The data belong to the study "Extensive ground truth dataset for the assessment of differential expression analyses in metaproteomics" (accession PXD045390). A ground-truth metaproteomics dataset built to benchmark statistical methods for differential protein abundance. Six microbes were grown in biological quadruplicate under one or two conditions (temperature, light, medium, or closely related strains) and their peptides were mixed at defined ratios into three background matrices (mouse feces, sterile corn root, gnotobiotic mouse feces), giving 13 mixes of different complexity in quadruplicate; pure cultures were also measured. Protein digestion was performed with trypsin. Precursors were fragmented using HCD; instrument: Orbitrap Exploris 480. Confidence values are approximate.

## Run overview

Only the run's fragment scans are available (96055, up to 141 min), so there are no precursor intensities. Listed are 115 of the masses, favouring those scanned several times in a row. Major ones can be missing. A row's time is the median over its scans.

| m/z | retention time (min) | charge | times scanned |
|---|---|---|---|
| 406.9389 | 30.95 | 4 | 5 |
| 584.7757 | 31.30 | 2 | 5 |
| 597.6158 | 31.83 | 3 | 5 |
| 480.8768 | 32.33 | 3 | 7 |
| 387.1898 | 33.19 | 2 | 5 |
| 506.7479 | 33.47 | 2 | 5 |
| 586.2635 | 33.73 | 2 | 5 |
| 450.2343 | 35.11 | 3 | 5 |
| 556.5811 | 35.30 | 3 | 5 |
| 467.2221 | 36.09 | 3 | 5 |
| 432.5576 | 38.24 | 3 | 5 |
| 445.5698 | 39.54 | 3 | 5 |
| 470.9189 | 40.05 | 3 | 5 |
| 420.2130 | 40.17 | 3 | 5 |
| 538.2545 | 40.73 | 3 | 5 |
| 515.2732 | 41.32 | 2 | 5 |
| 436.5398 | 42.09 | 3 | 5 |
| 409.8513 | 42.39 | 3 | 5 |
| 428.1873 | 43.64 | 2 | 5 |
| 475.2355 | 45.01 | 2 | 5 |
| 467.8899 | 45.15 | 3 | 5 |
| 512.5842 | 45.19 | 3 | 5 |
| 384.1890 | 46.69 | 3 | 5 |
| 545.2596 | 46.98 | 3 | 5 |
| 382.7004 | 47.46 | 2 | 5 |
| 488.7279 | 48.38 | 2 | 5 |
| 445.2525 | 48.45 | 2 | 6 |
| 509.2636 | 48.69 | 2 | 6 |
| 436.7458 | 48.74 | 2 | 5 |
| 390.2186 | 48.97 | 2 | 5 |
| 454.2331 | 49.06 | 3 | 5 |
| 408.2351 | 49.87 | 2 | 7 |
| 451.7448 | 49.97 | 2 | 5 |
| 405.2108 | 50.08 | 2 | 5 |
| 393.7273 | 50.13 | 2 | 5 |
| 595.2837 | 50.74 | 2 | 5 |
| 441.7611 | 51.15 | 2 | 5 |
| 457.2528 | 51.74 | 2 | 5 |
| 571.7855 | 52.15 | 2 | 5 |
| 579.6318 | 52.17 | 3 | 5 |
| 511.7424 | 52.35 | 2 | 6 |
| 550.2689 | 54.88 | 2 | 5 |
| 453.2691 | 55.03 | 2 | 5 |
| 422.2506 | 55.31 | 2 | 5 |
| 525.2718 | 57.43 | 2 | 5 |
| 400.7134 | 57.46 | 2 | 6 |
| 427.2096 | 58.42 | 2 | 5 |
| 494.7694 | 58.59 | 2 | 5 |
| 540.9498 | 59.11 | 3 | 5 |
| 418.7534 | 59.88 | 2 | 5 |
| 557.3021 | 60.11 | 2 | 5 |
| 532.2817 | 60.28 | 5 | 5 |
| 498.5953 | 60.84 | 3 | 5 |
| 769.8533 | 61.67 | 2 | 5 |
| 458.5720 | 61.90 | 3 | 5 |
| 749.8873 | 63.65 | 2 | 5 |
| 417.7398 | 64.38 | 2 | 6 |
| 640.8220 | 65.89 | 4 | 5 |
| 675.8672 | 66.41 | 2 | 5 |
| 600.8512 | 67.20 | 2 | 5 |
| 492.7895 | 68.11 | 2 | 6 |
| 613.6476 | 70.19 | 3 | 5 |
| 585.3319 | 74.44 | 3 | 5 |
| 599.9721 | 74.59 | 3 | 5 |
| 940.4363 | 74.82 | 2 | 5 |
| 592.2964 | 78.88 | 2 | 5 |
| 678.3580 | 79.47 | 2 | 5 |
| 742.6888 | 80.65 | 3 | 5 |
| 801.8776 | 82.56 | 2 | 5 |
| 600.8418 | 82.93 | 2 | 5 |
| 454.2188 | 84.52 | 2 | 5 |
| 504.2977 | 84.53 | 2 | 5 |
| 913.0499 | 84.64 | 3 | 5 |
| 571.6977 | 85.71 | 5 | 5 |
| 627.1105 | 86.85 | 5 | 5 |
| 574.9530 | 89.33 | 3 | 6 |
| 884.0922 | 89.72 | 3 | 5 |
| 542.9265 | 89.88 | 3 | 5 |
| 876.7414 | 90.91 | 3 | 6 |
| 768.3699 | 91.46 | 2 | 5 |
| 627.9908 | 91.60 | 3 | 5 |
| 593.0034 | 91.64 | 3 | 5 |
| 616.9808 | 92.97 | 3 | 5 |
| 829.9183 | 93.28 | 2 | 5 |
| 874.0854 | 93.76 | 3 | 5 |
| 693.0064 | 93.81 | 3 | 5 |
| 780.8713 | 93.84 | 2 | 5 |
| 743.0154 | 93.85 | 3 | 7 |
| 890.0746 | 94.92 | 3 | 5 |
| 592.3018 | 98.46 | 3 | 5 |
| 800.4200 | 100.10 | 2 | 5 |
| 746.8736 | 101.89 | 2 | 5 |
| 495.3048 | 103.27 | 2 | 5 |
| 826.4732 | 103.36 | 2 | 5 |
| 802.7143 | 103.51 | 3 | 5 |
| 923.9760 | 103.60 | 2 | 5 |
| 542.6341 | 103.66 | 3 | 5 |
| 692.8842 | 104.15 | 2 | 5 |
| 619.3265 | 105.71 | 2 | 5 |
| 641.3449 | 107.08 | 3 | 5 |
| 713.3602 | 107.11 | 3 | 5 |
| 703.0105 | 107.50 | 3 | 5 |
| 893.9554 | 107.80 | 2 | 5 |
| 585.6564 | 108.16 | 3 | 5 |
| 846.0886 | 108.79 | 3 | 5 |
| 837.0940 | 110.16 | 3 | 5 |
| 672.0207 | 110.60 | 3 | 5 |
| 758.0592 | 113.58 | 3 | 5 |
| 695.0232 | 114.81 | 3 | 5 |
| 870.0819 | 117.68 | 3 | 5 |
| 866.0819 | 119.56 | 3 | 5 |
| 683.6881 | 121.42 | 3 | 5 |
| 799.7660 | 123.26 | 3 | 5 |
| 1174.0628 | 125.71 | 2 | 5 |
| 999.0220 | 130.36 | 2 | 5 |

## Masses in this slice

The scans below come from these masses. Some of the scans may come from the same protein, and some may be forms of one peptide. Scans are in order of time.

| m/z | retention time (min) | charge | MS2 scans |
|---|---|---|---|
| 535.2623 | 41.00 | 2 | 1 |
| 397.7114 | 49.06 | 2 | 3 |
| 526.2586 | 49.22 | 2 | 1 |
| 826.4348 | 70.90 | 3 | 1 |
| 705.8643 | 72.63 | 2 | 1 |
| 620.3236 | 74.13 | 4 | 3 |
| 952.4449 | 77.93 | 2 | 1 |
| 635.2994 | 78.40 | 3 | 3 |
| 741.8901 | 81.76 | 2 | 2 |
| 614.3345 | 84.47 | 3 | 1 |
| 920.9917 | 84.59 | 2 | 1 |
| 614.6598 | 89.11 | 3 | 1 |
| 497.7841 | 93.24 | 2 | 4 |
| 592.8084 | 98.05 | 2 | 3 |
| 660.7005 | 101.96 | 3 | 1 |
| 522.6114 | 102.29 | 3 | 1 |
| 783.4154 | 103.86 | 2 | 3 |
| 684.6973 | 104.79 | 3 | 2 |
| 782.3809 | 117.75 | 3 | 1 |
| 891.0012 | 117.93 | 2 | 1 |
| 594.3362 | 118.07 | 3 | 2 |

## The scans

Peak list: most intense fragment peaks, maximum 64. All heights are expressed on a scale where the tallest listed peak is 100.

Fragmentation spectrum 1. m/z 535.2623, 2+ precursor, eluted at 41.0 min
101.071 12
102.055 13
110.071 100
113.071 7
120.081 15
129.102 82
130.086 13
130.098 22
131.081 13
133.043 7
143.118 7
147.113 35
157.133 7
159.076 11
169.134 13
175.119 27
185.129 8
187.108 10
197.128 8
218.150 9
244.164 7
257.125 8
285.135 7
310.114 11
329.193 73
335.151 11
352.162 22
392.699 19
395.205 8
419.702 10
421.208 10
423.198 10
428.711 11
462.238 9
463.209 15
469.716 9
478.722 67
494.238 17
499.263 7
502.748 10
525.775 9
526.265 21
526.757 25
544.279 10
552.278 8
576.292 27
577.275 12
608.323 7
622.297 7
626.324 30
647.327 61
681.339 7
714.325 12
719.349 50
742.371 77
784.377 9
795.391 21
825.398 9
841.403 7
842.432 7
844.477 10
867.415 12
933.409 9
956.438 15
Annotated peaks: y1 = 175.119, y2 = 335.151, y3 = 463.209, y4 = 576.292, y5 = 647.327, y6 = 784.377, y6²⁺ = 392.699, y7 = 841.403, y7²⁺ = 421.208, y8 = 956.438, y8²⁺ = 478.722, b4 = 423.198, b5 = 494.238, a4 = 395.205, prec-H2O²⁺ = 526.265, prec-NH3²⁺ = 526.757, int. N[Deamidated]GH = 310.114, immonium Q = 101.071, immonium H = 110.071, immonium C(cam) = 133.043
Rank 1: LN[Deamidated]GHALQC[Carbamidomethyl]R
Certainty: confident, 99%

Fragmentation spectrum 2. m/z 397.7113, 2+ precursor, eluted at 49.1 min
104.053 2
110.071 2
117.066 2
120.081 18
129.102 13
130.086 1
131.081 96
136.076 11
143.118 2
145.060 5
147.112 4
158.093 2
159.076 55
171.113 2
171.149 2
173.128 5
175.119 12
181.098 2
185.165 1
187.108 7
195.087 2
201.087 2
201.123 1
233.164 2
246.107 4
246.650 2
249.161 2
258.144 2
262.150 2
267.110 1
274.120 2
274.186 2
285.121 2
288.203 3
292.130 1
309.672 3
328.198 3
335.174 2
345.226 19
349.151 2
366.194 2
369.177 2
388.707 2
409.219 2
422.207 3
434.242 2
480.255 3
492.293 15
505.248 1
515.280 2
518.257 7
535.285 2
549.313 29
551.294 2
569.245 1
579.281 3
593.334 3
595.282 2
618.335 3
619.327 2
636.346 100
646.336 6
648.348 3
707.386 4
Annotated peaks: y1 = 175.119, y2 = 288.203, y3 = 345.226, y4 = 492.293, y4²⁺ = 246.650, y5 = 549.313, y6 = 636.346, y7 = 707.386, b2 = 159.076, b3 = 246.107, y1-NH3 = 158.093, y3-NH3 = 328.198, y6-H2O = 618.335, y6-H2O²⁺ = 309.672, b4-H2O = 285.121, a2 = 131.081, prec-H2O²⁺ = 388.707, int. SG-CO = 117.066, int. GI-CO = 143.118, int. SG = 145.060, int. GI = 171.113, int. SGF-H2O = 274.120, int. SGF = 292.130, int. SGFG = 349.151, immonium F = 120.081
Rank 1: SASGFGIR
Certainty: confident, 99%
Likely interfering peptide: M[Oxidation]PAAFSR, charge 2, m/z 398.19; its peaks: y2 = 262.150, y3 = 409.219, y4 = 480.255, y5 = 551.294, y6 = 648.348

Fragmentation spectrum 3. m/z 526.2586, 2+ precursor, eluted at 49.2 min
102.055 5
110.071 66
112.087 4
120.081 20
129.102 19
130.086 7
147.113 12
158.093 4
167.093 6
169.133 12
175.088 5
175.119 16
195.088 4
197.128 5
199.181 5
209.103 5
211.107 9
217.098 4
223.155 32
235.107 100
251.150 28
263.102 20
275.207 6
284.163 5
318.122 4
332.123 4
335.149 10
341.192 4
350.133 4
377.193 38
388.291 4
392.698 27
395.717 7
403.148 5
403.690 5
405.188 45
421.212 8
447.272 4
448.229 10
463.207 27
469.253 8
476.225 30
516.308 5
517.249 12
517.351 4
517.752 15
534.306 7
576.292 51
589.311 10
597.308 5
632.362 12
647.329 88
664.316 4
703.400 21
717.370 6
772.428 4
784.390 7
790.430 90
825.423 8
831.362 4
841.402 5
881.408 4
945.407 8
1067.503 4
Against scan 1, the neutral mass is about 18.01 Da lighter. The peaks in common include scan 1's y2, y3, y4, y5, y6, y6²⁺, y7 and y7²⁺. Shifted by that mass: that scan's b4 to 405.188, b5 to 476.225.
Annotated peaks: y1 = 175.119, y2 = 335.149, y3 = 463.207, y4 = 576.292, y5 = 647.329, y6 = 784.390, y6²⁺ = 392.698, y7 = 841.402, y7²⁺ = 421.212, b2 = 211.107, b4 = 405.188, b5 = 476.225, b6 = 589.311, b7 = 717.370, y1-NH3 = 158.093, y2-NH3 = 318.122, a4 = 377.193, a5 = 448.229, prec-H2O²⁺ = 517.249, int. GH-CO = 167.093, int. GH = 195.088, int. HA = 209.103, immonium H = 110.071, immonium R-NH3 = 112.087, prec-H2O²⁺ iso1 = 517.752
Rank 1: LN[Ammonia-loss]GHALQC[Carbamidomethyl]R
Certainty: likely, 75%

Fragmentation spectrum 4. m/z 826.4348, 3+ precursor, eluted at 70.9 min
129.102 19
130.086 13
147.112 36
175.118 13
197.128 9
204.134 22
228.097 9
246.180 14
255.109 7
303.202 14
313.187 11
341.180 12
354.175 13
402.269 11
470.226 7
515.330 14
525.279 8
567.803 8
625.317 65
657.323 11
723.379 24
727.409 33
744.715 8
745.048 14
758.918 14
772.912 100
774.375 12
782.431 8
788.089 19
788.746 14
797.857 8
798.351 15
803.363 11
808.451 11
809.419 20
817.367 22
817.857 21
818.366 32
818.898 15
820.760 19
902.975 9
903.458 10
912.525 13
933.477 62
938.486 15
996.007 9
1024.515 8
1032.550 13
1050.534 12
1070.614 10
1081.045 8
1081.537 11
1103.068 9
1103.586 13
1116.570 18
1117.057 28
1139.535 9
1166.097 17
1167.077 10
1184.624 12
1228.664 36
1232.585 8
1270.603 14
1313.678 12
Annotated peaks: y1 = 147.112, y2 = 246.180, y9 = 933.477, y10 = 1032.550, y12 = 1228.664, y21²⁺ = 1103.586, y22³⁺ = 788.089, b4 = 525.279, b11²⁺ = 625.317, b13²⁺ = 723.379, b14²⁺ = 772.912, b16²⁺ = 902.975, b17²⁺ = 938.486, b20²⁺ = 1081.045, b21²⁺ = 1116.570, b22²⁺ = 1166.097, y1-H2O = 129.102, y1-NH3 = 130.086, b2-NH3 = 255.109, b11-NH3 = 1232.585, prec-NH3³⁺ = 820.760, int. PV = 197.128
Rank 1: DRPRPLENAAEPVVPYANGNAVK
Certainty: probable, 90%

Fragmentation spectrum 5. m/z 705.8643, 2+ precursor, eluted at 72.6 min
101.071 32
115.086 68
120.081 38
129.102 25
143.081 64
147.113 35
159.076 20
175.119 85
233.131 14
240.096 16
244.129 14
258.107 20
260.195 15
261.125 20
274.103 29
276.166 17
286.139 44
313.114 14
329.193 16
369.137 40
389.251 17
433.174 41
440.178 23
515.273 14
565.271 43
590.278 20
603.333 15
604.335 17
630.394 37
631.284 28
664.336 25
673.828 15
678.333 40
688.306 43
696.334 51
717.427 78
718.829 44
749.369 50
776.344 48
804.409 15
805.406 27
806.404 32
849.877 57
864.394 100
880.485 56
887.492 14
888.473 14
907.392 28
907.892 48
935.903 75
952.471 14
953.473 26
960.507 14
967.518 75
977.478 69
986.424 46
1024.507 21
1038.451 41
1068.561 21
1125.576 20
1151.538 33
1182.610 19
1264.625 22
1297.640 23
Annotated peaks: y1 = 175.119, y2 = 276.166, y3 = 389.251, y6 = 630.394, y7 = 717.427, y8 = 880.485, y9 = 967.518, y10 = 1068.561, y11 = 1125.576, y12 = 1182.610, y13 = 1297.640, b3 = 286.139
Rank 1: LDGGTSYSGAIITR
Certainty: confident, 99%
Likely interfering peptide: GDIM[Oxidation]IDAGNANFR, charge 2, m/z 705.33; its peaks: b4 = 433.174, y6 = 678.333, y7 = 749.369, y8 = 864.394, y9 = 977.478

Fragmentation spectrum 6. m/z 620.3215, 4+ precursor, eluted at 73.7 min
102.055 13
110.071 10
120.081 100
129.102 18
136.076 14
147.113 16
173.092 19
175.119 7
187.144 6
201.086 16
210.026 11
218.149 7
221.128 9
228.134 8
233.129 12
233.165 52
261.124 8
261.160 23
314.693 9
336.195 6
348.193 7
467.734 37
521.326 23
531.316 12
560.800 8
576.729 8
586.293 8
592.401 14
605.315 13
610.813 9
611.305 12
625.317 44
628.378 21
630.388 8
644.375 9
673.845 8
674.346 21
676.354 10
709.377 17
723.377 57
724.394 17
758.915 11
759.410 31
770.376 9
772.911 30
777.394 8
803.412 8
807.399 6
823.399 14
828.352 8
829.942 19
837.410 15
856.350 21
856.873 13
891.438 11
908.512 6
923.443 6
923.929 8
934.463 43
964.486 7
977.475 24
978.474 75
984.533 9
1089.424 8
Against scan 4, the neutral mass is about 0.97 Da heavier. The peaks in common include scan 4's b11²⁺, b13²⁺, b14²⁺ and y1. Shifted by that mass: that scan's y9 to 934.463.
Annotated peaks: y1 = 147.113, y7 = 674.346, y8 = 837.410, y9 = 934.463, y9²⁺ = 467.734, b10²⁺ = 560.800, b11²⁺ = 625.317, b12²⁺ = 673.845, b13²⁺ = 723.377, b14²⁺ = 772.911, y1-H2O = 129.102, b5-NH3 = 605.315, immonium E = 102.055, immonium Y = 136.076
Rank 1: DRPRPLENAAEPVVPYAN[Deamidated]GNAVK
Certainty: likely, 65%
Runners-up: DRPRPLENAAEPVVPYANGN[Deamidated]AVK (unlikely, 20%)
The doubt is over which residue is modified.

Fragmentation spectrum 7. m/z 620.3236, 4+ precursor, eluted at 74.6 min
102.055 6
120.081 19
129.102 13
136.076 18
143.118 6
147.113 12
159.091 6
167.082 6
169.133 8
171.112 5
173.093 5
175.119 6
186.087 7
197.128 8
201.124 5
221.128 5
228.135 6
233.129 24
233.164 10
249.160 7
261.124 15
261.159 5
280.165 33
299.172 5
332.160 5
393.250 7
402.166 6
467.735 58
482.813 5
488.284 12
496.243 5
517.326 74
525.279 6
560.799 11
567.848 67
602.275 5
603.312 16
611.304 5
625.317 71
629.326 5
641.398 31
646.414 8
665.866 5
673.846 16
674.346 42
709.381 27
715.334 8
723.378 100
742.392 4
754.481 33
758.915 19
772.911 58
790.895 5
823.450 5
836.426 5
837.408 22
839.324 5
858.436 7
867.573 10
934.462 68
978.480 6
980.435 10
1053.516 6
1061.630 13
Relative to scan 4, the neutral mass is about 0.98 Da heavier. The peaks in common include scan 4's b11²⁺, b13²⁺, b14²⁺ and y1. Shifted by that mass: that scan's y9 to 934.462.
Annotated peaks: y1 = 147.113, y5 = 488.284, y6 = 603.312, y7 = 674.346, y8 = 837.408, y9 = 934.462, y9²⁺ = 467.735, b10²⁺ = 560.799, b11²⁺ = 625.317, b12²⁺ = 673.846, b13²⁺ = 723.378, b14²⁺ = 772.911, y1-H2O = 129.102, int. AV-CO = 143.118, int. PV-CO = 169.133, int. AV = 171.112, int. NA = 186.087, int. PV = 197.128, int. PY-CO = 233.129, int. PY = 261.124, int. PYA = 332.160, int. PVVP = 393.250, immonium E = 102.055, immonium Y = 136.076
Rank 1: DRPRPLENAAEPVVPYAN[Deamidated]GNAVK
Certainty: probable, 95%

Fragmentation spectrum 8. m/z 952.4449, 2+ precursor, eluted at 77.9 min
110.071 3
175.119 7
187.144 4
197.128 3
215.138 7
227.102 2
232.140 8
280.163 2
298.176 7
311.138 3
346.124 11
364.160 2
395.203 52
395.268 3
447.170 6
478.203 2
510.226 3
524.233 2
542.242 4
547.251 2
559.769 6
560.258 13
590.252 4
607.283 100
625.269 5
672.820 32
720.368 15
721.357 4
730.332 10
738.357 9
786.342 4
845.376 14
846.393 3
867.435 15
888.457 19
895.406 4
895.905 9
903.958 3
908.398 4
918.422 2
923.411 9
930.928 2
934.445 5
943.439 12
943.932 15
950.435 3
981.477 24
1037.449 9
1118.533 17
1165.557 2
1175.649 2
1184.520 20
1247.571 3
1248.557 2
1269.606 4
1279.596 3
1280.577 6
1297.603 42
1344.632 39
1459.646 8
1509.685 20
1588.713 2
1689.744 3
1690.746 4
Annotated peaks: y1 = 175.119, y2 = 232.140, y3 = 395.203, y4 = 510.226, y5 = 607.283, y6 = 720.368, y7 = 867.435, y8 = 981.477, y9 = 1118.533, y9²⁺ = 559.769, y10 = 1247.571, y11 = 1344.632, y11²⁺ = 672.820, y12 = 1459.646, y12²⁺ = 730.332, y13 = 1588.713, y14 = 1689.744, y14²⁺ = 845.376, y15²⁺ = 895.905, b2 = 215.138, b5 = 560.258, b7 = 786.342, b8 = 923.411, b9 = 1037.449, b10 = 1184.520, b11 = 1297.603, b13 = 1509.685, y5-NH3 = 590.252, b2-H2O = 197.128, b3-H2O = 298.176, b5-H2O = 542.242, b11-H2O = 1279.596, b11-NH3 = 1280.577, a2 = 187.144, a11 = 1269.606, prec-H2O²⁺ = 943.439, prec-NH3²⁺ = 943.932, int. PE = 227.102, int. TED = 346.124, int. PEH = 364.160, int. TTED = 447.170, int. PEHN = 478.203, int. PEHNF = 625.269, int. PEHNFI = 738.357, immonium H = 110.071, y14 iso1 = 1690.746
Rank 1: ITTEDPEHNFIPDYGR
Certainty: confident, 99%

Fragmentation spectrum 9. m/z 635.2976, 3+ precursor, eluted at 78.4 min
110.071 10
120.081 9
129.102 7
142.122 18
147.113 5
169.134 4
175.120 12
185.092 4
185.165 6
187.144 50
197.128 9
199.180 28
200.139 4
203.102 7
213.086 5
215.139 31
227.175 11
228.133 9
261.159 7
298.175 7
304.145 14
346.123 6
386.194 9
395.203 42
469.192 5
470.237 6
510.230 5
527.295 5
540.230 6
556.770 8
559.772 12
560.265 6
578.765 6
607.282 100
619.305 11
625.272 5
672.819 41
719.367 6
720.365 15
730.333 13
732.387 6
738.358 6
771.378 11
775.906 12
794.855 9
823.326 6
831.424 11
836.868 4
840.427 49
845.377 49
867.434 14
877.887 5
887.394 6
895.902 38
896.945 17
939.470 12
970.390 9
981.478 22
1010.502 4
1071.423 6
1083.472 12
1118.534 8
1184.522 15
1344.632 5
The same neutral mass as scan 8, in a different charge state and at about the same time. The peaks in common include scan 8's y8, y9, y9²⁺, y11, y11²⁺, y12²⁺, y14²⁺ and y15²⁺.
Annotated peaks: y1 = 175.120, y3 = 395.203, y4 = 510.230, y5 = 607.282, y5²⁺ = 304.145, y6 = 720.365, y7 = 867.434, y8 = 981.478, y9 = 1118.534, y9²⁺ = 559.772, y11 = 1344.632, y11²⁺ = 672.819, y12²⁺ = 730.333, y13²⁺ = 794.855, y14²⁺ = 845.377, y15²⁺ = 895.902, b2 = 215.139, b10 = 1184.522, y15-NH3²⁺ = 887.394, b2-H2O = 197.128, b3-H2O = 298.175, a2 = 187.144, int. DP-CO = 185.092, int. TT = 203.102, int. DP = 213.086, int. FI = 261.159, int. TED = 346.123, int. PEHNF = 625.272, int. PEHNFI = 738.358, immonium H = 110.071, immonium F = 120.081
Rank 1: ITTEDPEHNFIPDYGR
Certainty: confident, 99%

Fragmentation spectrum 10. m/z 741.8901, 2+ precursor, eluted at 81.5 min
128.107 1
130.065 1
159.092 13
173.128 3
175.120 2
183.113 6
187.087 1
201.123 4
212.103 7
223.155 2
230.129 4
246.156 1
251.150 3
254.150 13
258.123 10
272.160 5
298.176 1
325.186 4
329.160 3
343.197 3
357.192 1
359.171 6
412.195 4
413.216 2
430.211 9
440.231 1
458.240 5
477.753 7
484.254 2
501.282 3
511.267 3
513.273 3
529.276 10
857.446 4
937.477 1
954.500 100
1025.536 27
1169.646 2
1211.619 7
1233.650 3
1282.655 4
Annotated peaks: y1 = 175.120, y2 = 246.156, y8 = 857.446, y9 = 954.500, y9²⁺ = 477.753, y10 = 1025.536, y10²⁺ = 513.273, y11 = 1211.619, y12 = 1282.655, b2 = 201.123, b3 = 272.160, b4 = 458.240, b5 = 529.276, y9-NH3 = 937.477, b2-H2O = 183.113, b3-H2O = 254.150, b4-H2O = 440.231, b5-H2O = 511.267, a2 = 173.128, a5 = 501.282, int. PN = 212.103, int. AW-CO = 230.129, int. AW = 258.123, int. AWA = 329.160, int. TAW = 359.171, int. TAWA = 430.211, immonium W = 159.092
Rank 1: VTAWAPNPSEAIAR
Certainty: confident, 99%

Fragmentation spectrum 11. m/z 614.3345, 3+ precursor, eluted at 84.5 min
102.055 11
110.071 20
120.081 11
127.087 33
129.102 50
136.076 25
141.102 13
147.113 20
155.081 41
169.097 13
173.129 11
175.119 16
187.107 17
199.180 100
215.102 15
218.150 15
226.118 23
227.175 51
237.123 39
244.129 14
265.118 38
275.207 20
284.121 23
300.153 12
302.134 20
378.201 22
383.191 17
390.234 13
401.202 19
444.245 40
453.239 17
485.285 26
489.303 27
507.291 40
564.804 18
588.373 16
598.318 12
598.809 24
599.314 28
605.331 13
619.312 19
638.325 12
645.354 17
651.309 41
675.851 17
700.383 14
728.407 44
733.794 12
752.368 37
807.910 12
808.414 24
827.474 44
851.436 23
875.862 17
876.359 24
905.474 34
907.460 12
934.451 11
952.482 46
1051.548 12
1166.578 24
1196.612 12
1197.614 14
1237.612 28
Annotated peaks: y1 = 147.113, y2 = 218.150, y4 = 444.245, y6 = 638.325, y7 = 752.368, y8 = 851.436, y9 = 952.482, y10 = 1051.548, y11 = 1166.578, y12 = 1237.612, y12²⁺ = 619.312, y13²⁺ = 675.851, y15²⁺ = 807.910, b2 = 227.175, y1-H2O = 129.102, a2 = 199.180, int. LAD = 300.153, int. LTY = 378.201, immonium E = 102.055, immonium H = 110.071, immonium Y = 136.076
Rank 1: LLTYLADVTVNGHPEAK
Certainty: confident, 99%
Likely interfering peptide: HVVEDAPWPYGLEAGAK, charge 3, m/z 613.64; its peaks: y7 = 645.354, b6 = 651.309, y8 = 808.414, y9 = 905.474

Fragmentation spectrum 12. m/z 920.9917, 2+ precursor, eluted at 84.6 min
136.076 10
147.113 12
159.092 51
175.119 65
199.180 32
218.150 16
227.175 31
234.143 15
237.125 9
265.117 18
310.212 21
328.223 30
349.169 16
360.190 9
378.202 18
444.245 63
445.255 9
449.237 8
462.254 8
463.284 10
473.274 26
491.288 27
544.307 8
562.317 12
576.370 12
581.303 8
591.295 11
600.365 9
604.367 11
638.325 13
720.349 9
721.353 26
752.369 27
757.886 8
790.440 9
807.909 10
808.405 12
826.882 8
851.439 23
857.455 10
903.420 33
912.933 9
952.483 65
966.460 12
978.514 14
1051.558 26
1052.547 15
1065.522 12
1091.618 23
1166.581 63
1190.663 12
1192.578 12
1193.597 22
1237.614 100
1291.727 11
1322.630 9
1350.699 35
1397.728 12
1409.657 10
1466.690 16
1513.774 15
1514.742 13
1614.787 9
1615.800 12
The same neutral mass as scan 11, at another charge and at about the same time. The peaks in common include that scan's y6, y7, y8, y9, y10, y11, y12 and y15²⁺.
Annotated peaks: y1 = 147.113, y2 = 218.150, y4 = 444.245, y5 = 581.303, y6 = 638.325, y7 = 752.369, y8 = 851.439, y9 = 952.483, y10 = 1051.558, y11 = 1166.581, y12 = 1237.614, y13 = 1350.699, y14 = 1513.774, y15²⁺ = 807.909, b2 = 227.175, b3 = 328.223, b4 = 491.288, b5 = 604.367, b7 = 790.440, b3-H2O = 310.212, b4-H2O = 473.274, a2 = 199.180, int. TY-CO = 237.125, int. TY = 265.117, int. LTY-H2O = 360.190, int. LTY = 378.202, int. TYLA = 449.237, immonium Y = 136.076, y15²⁺ iso1 = 808.405
Rank 1: LLTYLADVTVNGHPEAK
Certainty: confident, 99%

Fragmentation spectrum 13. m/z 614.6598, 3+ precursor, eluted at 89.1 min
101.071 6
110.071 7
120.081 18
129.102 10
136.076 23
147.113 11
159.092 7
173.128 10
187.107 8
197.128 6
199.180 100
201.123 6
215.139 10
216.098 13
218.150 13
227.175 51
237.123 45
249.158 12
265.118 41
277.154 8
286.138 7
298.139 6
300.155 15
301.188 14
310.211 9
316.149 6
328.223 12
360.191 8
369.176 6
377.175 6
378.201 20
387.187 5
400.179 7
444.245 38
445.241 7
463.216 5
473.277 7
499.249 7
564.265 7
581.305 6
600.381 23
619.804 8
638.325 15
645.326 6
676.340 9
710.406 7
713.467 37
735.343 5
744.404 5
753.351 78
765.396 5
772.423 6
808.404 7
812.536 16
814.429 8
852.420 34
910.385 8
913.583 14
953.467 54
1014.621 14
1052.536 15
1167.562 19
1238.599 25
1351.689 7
Relative to scan 11, this peptide measures about 0.98 Da heavier. The peaks in common include scan 11's b2, y1, y2, y4 and y6. Moved by the same mass: scan 11's y7 to 753.351, y8 to 852.420, y9 to 953.467, y10 to 1052.536, y11 to 1167.562.
Annotated peaks: y1 = 147.113, y2 = 218.150, y4 = 444.245, y5 = 581.305, y6 = 638.325, y7 = 753.351, y7²⁺ = 377.175, y8 = 852.420, y9 = 953.467, y10 = 1052.536, y11 = 1167.562, y12 = 1238.599, y12²⁺ = 619.804, y13 = 1351.689, y13²⁺ = 676.340, y15²⁺ = 808.404, b2 = 227.175, b3 = 328.223, y1-H2O = 129.102, y2-NH3 = 201.123, y7-H2O = 735.343, b3-H2O = 310.211, b4-H2O = 473.277, b7-H2O = 772.423, a2 = 199.180, int. LT-H2O = 197.128, int. LT = 215.139, int. TY-CO = 237.123, int. YL-CO = 249.158, int. TY = 265.118, int. YL = 277.154, int. ADV = 286.138, int. PEA = 298.139, int. LAD = 300.155, int. DVT = 316.149, int. LTY-H2O = 360.191, int. LTY = 378.201, int. ADVT = 387.187, int. YLAD = 463.216, immonium H = 110.071, immonium Y = 136.076
Rank 1: LLTYLADVTVN[Deamidated]GHPEAK
Certainty: confident, 99%

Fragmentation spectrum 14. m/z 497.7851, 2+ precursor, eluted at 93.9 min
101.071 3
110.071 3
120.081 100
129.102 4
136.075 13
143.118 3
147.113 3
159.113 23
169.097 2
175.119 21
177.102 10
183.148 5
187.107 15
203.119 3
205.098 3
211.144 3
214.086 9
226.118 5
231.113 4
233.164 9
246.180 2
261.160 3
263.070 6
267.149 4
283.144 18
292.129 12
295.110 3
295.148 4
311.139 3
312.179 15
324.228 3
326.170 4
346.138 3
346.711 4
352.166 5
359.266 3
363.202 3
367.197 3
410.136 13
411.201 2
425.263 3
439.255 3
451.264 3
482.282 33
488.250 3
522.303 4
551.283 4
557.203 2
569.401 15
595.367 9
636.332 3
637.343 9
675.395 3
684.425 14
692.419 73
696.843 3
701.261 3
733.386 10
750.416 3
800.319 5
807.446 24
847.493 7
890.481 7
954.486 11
Annotated peaks: y1 = 147.113, y2 = 246.180, y3 = 359.266, y5 = 569.401, y6 = 684.425, y7 = 847.493, b2 = 311.139, y1-H2O = 129.102, a2 = 283.144, int. PLL = 324.228, int. DPL = 326.170, int. DPLL = 439.255, immonium F = 120.081, immonium Y = 136.075
Rank 1: FYDPLLVK
Certainty: confident, 99%
Likely interfering peptide: VSGFFM[Oxidation]DPLGIHR, charge 3, m/z 497.92; its peaks: y1 = 175.119, b2 = 187.107, y2 = 312.179, y3 = 425.263, y4 = 482.282, y5 = 595.367, y6 = 692.419, y7 = 807.446, y8 = 954.486

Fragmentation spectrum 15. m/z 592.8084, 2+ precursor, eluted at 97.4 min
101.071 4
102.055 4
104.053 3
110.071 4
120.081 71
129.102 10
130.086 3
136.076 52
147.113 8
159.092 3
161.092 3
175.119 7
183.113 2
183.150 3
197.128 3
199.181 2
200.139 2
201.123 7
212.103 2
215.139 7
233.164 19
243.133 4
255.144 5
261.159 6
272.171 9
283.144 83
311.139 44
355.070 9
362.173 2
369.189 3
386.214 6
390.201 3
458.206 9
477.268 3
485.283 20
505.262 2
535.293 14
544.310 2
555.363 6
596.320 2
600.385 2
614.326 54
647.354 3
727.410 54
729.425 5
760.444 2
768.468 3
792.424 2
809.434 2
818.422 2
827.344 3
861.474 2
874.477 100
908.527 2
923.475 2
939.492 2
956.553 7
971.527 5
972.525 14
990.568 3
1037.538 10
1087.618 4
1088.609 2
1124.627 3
Annotated peaks: y1 = 175.119, y2 = 272.171, y3 = 386.214, y4 = 485.283, y5 = 614.326, y6 = 727.410, y7 = 874.477, y8 = 1037.538, b2 = 311.139, b3 = 458.206, y2-NH3 = 255.144, y3-NH3 = 369.189, y5-H2O = 596.320, a2 = 283.144, int. NP = 212.103, int. IE-CO = 215.139, int. FI-CO = 233.164, int. IE = 243.133, int. FI = 261.159, int. FIE = 390.201, immonium E = 102.055, immonium F = 120.081, immonium Y = 136.076
Rank 1: FYFIEVNPR
Certainty: confident, 99%

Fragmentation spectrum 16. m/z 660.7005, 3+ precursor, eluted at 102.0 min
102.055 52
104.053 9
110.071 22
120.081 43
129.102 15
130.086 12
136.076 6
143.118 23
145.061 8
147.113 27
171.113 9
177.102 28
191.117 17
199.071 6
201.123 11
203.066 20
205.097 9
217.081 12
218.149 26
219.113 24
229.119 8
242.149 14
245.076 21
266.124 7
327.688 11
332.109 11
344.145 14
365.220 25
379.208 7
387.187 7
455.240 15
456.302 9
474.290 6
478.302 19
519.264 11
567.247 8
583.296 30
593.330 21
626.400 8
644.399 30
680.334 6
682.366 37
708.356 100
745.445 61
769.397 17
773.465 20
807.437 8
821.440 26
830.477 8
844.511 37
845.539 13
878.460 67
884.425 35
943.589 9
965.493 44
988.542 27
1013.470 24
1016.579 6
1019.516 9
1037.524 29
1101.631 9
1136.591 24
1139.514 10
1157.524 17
Annotated peaks: y1 = 147.113, y4 = 474.290, y6 = 644.399, y7 = 745.445, y8 = 844.511, y9 = 943.589, b2 = 242.149, b6 = 708.356, b7 = 807.437, b9 = 1037.524, b9²⁺ = 519.264, b10 = 1136.591, y1-H2O = 129.102, y1-NH3 = 130.086, b9-H2O = 1019.516, int. TGID = 387.187, immonium E = 102.055, immonium H = 110.071
Rank 1: IQVEHTVTEVVTGIDIVK
Certainty: probable, 90%
Likely interfering peptide: GFIHQVSDESGLDDLFAK, charge 3, m/z 659.99; its peaks: b2 = 205.097, y2 = 218.149, y3 = 365.220, b4 = 455.240, y4 = 478.302, b5 = 583.296, y5 = 593.330, b6 = 682.366, b7 = 769.397, y7 = 821.440, y8 = 878.460, b8 = 884.425, y9 = 965.493, b9 = 1013.470, b11 = 1157.524

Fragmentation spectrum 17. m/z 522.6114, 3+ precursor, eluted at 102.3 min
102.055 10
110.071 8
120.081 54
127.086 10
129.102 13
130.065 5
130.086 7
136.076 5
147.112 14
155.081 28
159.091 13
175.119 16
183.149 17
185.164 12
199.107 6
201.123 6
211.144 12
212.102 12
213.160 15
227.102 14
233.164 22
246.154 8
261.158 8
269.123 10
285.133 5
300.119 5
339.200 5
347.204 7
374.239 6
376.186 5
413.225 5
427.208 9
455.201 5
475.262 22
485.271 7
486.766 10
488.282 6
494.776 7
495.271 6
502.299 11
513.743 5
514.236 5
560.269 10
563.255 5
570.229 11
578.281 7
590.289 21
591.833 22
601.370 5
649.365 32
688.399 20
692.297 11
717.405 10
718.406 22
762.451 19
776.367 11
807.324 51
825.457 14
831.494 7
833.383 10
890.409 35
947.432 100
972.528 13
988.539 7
Annotated peaks: y1 = 147.112, y3 = 374.239, y4 = 502.299, y5 = 649.365, y6 = 762.451, y8 = 988.539, y8²⁺ = 494.776, b2 = 261.158, b3 = 376.186, b5 = 578.281, y1-H2O = 129.102, y1-NH3 = 130.086, y4-NH3 = 485.271, b5-H2O = 560.269, a2 = 233.164, immonium E = 102.055, immonium F = 120.081
Rank 1: FIDTTPELFQQVK
Certainty: confident, 99%
Likely interfering peptide: DRFGSEDVPIFHSLEIAR, charge 4, m/z 522.77; its peaks: y1 = 175.119, y2 = 246.154, y4 = 488.282, b5 = 563.255, y5 = 601.370, y6 = 688.399, b6 = 692.297, b7 = 807.324, y7 = 825.457, y8 = 972.528

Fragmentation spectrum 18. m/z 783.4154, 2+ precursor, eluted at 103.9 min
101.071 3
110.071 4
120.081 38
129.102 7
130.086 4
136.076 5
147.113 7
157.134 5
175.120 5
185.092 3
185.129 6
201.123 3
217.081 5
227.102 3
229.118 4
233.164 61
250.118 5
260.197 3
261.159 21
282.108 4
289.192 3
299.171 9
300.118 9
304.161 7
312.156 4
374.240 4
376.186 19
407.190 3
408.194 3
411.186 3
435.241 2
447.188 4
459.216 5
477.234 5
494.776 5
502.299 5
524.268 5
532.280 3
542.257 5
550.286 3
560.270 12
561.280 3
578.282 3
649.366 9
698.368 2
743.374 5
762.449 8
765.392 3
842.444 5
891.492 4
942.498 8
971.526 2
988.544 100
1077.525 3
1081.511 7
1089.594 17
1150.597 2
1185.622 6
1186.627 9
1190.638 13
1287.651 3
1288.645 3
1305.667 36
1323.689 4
The same neutral mass as scan 17, at another charge, but 2 min later. Recurring here: scan 17's b5, y1, y3, y4, y5, y6, y8 and y8²⁺.
Annotated peaks: y1 = 147.113, y3 = 374.240, y4 = 502.299, y5 = 649.366, y6 = 762.449, y7 = 891.492, y8 = 988.544, y8²⁺ = 494.776, y9 = 1089.594, y10 = 1190.638, y11 = 1305.667, b2 = 261.159, b3 = 376.186, b4 = 477.234, b5 = 578.282, y1-H2O = 129.102, y1-NH3 = 130.086, y8-NH3 = 971.526, y11-H2O = 1287.651, y11-NH3 = 1288.645, b5-H2O = 560.270, a2 = 233.164, a5 = 550.286, int. ID-CO = 201.123, int. DT = 217.081, int. PE = 227.102, int. ID = 229.118, int. PELFQQ = 743.374, immonium Q = 101.071, immonium F = 120.081
Rank 1: FIDTTPELFQQVK
Certainty: confident, 99%

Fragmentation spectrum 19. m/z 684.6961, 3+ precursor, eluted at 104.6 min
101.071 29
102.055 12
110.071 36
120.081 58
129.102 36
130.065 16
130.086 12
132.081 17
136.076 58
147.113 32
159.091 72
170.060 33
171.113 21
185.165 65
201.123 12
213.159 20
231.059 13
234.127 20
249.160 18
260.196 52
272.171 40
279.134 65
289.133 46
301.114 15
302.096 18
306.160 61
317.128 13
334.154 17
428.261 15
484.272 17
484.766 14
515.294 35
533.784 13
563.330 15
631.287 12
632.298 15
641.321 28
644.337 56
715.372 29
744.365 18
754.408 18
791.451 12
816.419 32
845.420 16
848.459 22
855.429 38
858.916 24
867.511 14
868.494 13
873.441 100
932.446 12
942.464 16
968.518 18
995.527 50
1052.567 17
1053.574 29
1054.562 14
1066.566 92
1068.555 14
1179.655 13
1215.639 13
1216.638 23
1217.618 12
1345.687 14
Annotated peaks: y2 = 272.171, y4 = 428.261, y5 = 515.294, y6 = 644.337, y7 = 715.372, y8 = 816.419, y9 = 873.441, b5 = 563.330, b7 = 791.451, b8 = 848.459, b9 = 995.527, b10 = 1066.566, b10²⁺ = 533.784, b11 = 1179.655, y9-H2O = 855.429, y10-H2O = 968.518, y10-H2O²⁺ = 484.766, immonium Q = 101.071, immonium E = 102.055, immonium H = 110.071, immonium F = 120.081
Rank 1: AQIHILDGFAIGTAESGVPR
Certainty: probable, 90%
Likely interfering peptide: WFADNAEYGQLLHEDLK, charge 3, m/z 683.66; its peaks: y1 = 147.113, y2 = 260.196, b2 = 334.154, y5 = 641.321, y6 = 754.408, y9 = 1052.567, y10 = 1215.639

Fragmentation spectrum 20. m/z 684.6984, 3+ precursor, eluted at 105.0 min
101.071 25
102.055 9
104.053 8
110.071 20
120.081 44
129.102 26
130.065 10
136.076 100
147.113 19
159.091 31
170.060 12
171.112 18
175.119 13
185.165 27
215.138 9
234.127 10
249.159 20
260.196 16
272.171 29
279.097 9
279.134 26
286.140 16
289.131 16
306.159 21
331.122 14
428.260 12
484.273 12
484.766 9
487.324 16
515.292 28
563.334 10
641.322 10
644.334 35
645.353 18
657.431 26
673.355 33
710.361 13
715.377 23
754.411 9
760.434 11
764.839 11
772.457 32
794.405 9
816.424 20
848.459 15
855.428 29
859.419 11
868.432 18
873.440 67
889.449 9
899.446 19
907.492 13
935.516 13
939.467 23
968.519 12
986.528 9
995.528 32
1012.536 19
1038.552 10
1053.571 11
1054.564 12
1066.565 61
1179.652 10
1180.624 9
The same precursor as scan 19 and at about the same time. Recurring here: that scan's b11, y2, y4, y5, y6, y7, y8 and y9.
Annotated peaks: y1 = 175.119, y2 = 272.171, y4 = 428.260, y5 = 515.292, y6 = 644.334, y7 = 715.377, y8 = 816.424, y9 = 873.440, y10 = 986.528, b5 = 563.334, b8 = 848.459, b9 = 995.528, b10 = 1066.565, b11 = 1179.652, y9-H2O = 855.428, y10-H2O = 968.519, y10-H2O²⁺ = 484.766, int. LDG = 286.140, immonium Q = 101.071, immonium E = 102.055, immonium H = 110.071, immonium F = 120.081
Rank 1: AQIHILDGFAIGTAESGVPR
Certainty: confident, 99%

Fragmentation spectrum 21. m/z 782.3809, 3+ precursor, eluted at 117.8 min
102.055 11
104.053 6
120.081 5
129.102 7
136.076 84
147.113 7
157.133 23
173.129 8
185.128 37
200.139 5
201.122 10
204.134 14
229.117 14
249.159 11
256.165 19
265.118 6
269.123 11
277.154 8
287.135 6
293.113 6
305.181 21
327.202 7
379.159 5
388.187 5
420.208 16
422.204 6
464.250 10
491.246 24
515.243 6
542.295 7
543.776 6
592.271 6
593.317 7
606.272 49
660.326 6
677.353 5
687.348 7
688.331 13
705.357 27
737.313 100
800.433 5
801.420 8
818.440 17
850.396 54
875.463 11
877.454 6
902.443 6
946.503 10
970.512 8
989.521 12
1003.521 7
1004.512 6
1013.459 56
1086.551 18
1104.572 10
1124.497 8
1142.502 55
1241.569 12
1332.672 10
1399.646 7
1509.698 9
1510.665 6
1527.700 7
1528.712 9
Annotated peaks: y1 = 147.113, y2 = 204.134, y3 = 305.181, y4 = 420.208, y5 = 491.246, y6 = 606.272, y7 = 737.313, y8 = 850.396, y9 = 1013.459, y10 = 1142.502, y11 = 1241.569, y13 = 1399.646, y15 = 1527.700, b2 = 185.128, b3 = 256.165, b4 = 327.202, b6 = 542.295, b7 = 705.357, b8 = 818.440, b9 = 875.463, b10 = 946.503, b11 = 1003.521, b12 = 1104.572, b14 = 1332.672, y1-H2O = 129.102, y10-H2O = 1124.497, y15-H2O = 1509.698, y15-NH3 = 1510.665, b7-H2O = 687.348, b7-NH3 = 688.331, b8-H2O = 800.433, b8-NH3 = 801.420, b12-H2O = 1086.551, a2 = 157.133, int. TV-CO = 173.129, int. TV = 201.122, int. VE = 229.117, int. YI-CO = 249.159, int. EY-CO = 265.118, int. ATN-H2O = 269.123, int. YI = 277.154, int. ATN = 287.135, int. EY = 293.113, int. TNY = 379.159, immonium E = 102.055, immonium M = 104.053, immonium Y = 136.076, y15 iso1 = 1528.712
Rank 1: IAAATNYIGAGTVEYLMDADTGK
Certainty: confident, 99%

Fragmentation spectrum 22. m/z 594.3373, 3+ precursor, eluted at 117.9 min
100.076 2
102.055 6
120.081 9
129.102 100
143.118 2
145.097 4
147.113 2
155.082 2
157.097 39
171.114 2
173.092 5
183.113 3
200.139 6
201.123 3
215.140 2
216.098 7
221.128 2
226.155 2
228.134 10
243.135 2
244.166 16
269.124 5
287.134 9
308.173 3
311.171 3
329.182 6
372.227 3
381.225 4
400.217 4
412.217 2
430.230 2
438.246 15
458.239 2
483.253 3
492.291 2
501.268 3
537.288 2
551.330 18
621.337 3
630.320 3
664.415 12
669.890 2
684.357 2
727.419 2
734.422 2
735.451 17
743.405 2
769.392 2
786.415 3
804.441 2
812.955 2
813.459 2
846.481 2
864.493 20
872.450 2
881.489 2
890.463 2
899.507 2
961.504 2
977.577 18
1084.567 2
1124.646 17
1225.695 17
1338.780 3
Annotated peaks: y1 = 147.113, y2 = 244.166, y3 = 381.225, y4 = 438.246, y5 = 551.330, y6 = 664.415, y7 = 735.451, y8 = 864.493, y9 = 977.577, y10 = 1124.646, y11 = 1225.695, y12 = 1338.780, y12²⁺ = 669.890, y15²⁺ = 812.955, b2 = 157.097, b3 = 228.134, b4 = 329.182, y2-H2O = 226.155, y8-H2O = 846.481, y15-NH3²⁺ = 804.441, b4-H2O = 311.171, b8-H2O = 786.415, b9-H2O = 899.507, a2 = 129.102, a3 = 200.139, int. VA-CO = 143.118, int. AT-CO = 145.097, int. AT-H2O = 155.082, int. VA = 171.114, int. AT = 173.092, int. LT = 215.140, int. TN = 216.098, int. LE = 243.135, int. ATN-H2O = 269.124, int. ATN = 287.134, int. IGH = 308.173, int. ATNL = 400.217, int. TNLT = 430.230, immonium E = 102.055, immonium F = 120.081, y15²⁺ iso1 = 813.459
Rank 1: GVATNLTFLEAIIGHPK
Certainty: confident, 99%

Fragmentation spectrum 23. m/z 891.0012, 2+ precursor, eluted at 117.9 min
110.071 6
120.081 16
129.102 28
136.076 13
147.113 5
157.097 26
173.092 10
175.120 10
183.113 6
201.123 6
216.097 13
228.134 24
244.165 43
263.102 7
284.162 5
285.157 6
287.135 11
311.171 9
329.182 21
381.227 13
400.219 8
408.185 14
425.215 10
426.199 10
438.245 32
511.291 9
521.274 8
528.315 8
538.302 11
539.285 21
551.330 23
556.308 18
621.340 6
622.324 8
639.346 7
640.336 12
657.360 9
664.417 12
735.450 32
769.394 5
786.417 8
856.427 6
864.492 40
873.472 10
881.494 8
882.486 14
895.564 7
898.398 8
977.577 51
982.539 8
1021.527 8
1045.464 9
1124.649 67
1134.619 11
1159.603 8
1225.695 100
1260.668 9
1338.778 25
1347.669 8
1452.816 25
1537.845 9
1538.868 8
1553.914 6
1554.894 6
Same neutral mass as scan 22, at another charge and at about the same time. Shared peaks include scan 22's y5, y6, y7, y8, y9, y10, y11 and y12.
Annotated peaks: y1 = 147.113, y2 = 244.165, y3 = 381.227, y4 = 438.245, y5 = 551.330, y6 = 664.417, y7 = 735.450, y8 = 864.492, y9 = 977.577, y10 = 1124.649, y11 = 1225.695, y12 = 1338.778, y13 = 1452.816, b2 = 157.097, b3 = 228.134, b4 = 329.182, b6 = 556.308, b7 = 657.360, b15 = 1537.845, b4-H2O = 311.171, b5-H2O = 425.215, b5-NH3 = 426.199, b6-H2O = 538.302, b6-NH3 = 539.285, b7-H2O = 639.346, b7-NH3 = 640.336, b8-H2O = 786.417, a2 = 129.102, a6 = 528.315, prec-NH3²⁺ = 882.486, int. AT = 173.092, int. TN = 216.097, int. ATN = 287.135, int. ATNL = 400.219, immonium H = 110.071, immonium F = 120.081
Rank 1: GVATNLTFLEAIIGHPK
Certainty: confident, 99%

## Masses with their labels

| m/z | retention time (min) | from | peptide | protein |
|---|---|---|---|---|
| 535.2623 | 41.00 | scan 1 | LN[Deamidated]GHALQC[Carbamidomethyl]R | Pyruvate carboxylase (Q1MAB7) |
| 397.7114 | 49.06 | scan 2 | SASGFGIR | Pyruvate carboxylase (Q1MAB7) |
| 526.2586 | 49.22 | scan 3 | LN[Ammonia-loss]GHALQC[Carbamidomethyl]R (uncertain) | Pyruvate carboxylase (Q1MAB7), if the peptide is right |
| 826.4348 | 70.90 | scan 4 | DRPRPLENAAEPVVPYANGNAVK | Pyruvate carboxylase (Q1MAB7) |
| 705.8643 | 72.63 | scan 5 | LDGGTSYSGAIITR | Pyruvate carboxylase (Q1MAB7) |
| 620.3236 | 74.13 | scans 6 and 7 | DRPRPLENAAEPVVPYAN[Deamidated]GNAVK | Pyruvate carboxylase (Q1MAB7) |
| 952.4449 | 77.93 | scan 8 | ITTEDPEHNFIPDYGR | Pyruvate carboxylase (Q1MAB7) |
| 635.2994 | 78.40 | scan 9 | ITTEDPEHNFIPDYGR | Pyruvate carboxylase (Q1MAB7) |
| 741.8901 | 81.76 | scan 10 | VTAWAPNPSEAIAR | Pyruvate carboxylase (Q1MAB7) |
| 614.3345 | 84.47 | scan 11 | LLTYLADVTVNGHPEAK | Pyruvate carboxylase (Q1MAB7) |
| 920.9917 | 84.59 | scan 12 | LLTYLADVTVNGHPEAK | Pyruvate carboxylase (Q1MAB7) |
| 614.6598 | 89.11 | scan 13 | LLTYLADVTVN[Deamidated]GHPEAK | Pyruvate carboxylase (Q1MAB7) |
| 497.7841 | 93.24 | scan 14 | FYDPLLVK | Pyruvate carboxylase (Q1MAB7) |
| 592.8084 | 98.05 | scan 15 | FYFIEVNPR | Pyruvate carboxylase (Q1MAB7) |
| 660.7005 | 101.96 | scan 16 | IQVEHTVTEVVTGIDIVK | Pyruvate carboxylase (Q1MAB7) |
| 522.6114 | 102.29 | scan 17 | FIDTTPELFQQVK | Pyruvate carboxylase (Q1MAB7) |
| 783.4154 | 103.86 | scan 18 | FIDTTPELFQQVK | Pyruvate carboxylase (Q1MAB7) |
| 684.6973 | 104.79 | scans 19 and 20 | AQIHILDGFAIGTAESGVPR | Pyruvate carboxylase (Q1MAB7) |
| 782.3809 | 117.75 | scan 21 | IAAATNYIGAGTVEYLMDADTGK | Pyruvate carboxylase (Q1MAB7) |
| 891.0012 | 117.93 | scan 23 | GVATNLTFLEAIIGHPK | Pyruvate carboxylase (Q1MAB7) |
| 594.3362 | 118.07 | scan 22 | GVATNLTFLEAIIGHPK | Pyruvate carboxylase (Q1MAB7) |

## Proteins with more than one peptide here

- Scans 1, 2, 4, 5, 7, 8, 9, 10, 11, 12, 13, 14, 15, 16, 17, 18, 19, 20, 21, 22 and 23: 14 peptides of Pyruvate carboxylase (RL4638, Q1MAB7, Rhizobium johnstonii). These scans cover residues 270-339, 345-369, 375-418, 430-446, 456-468 and 476-515 of its 1154 residues. Scans 3 and 6 may belong here too.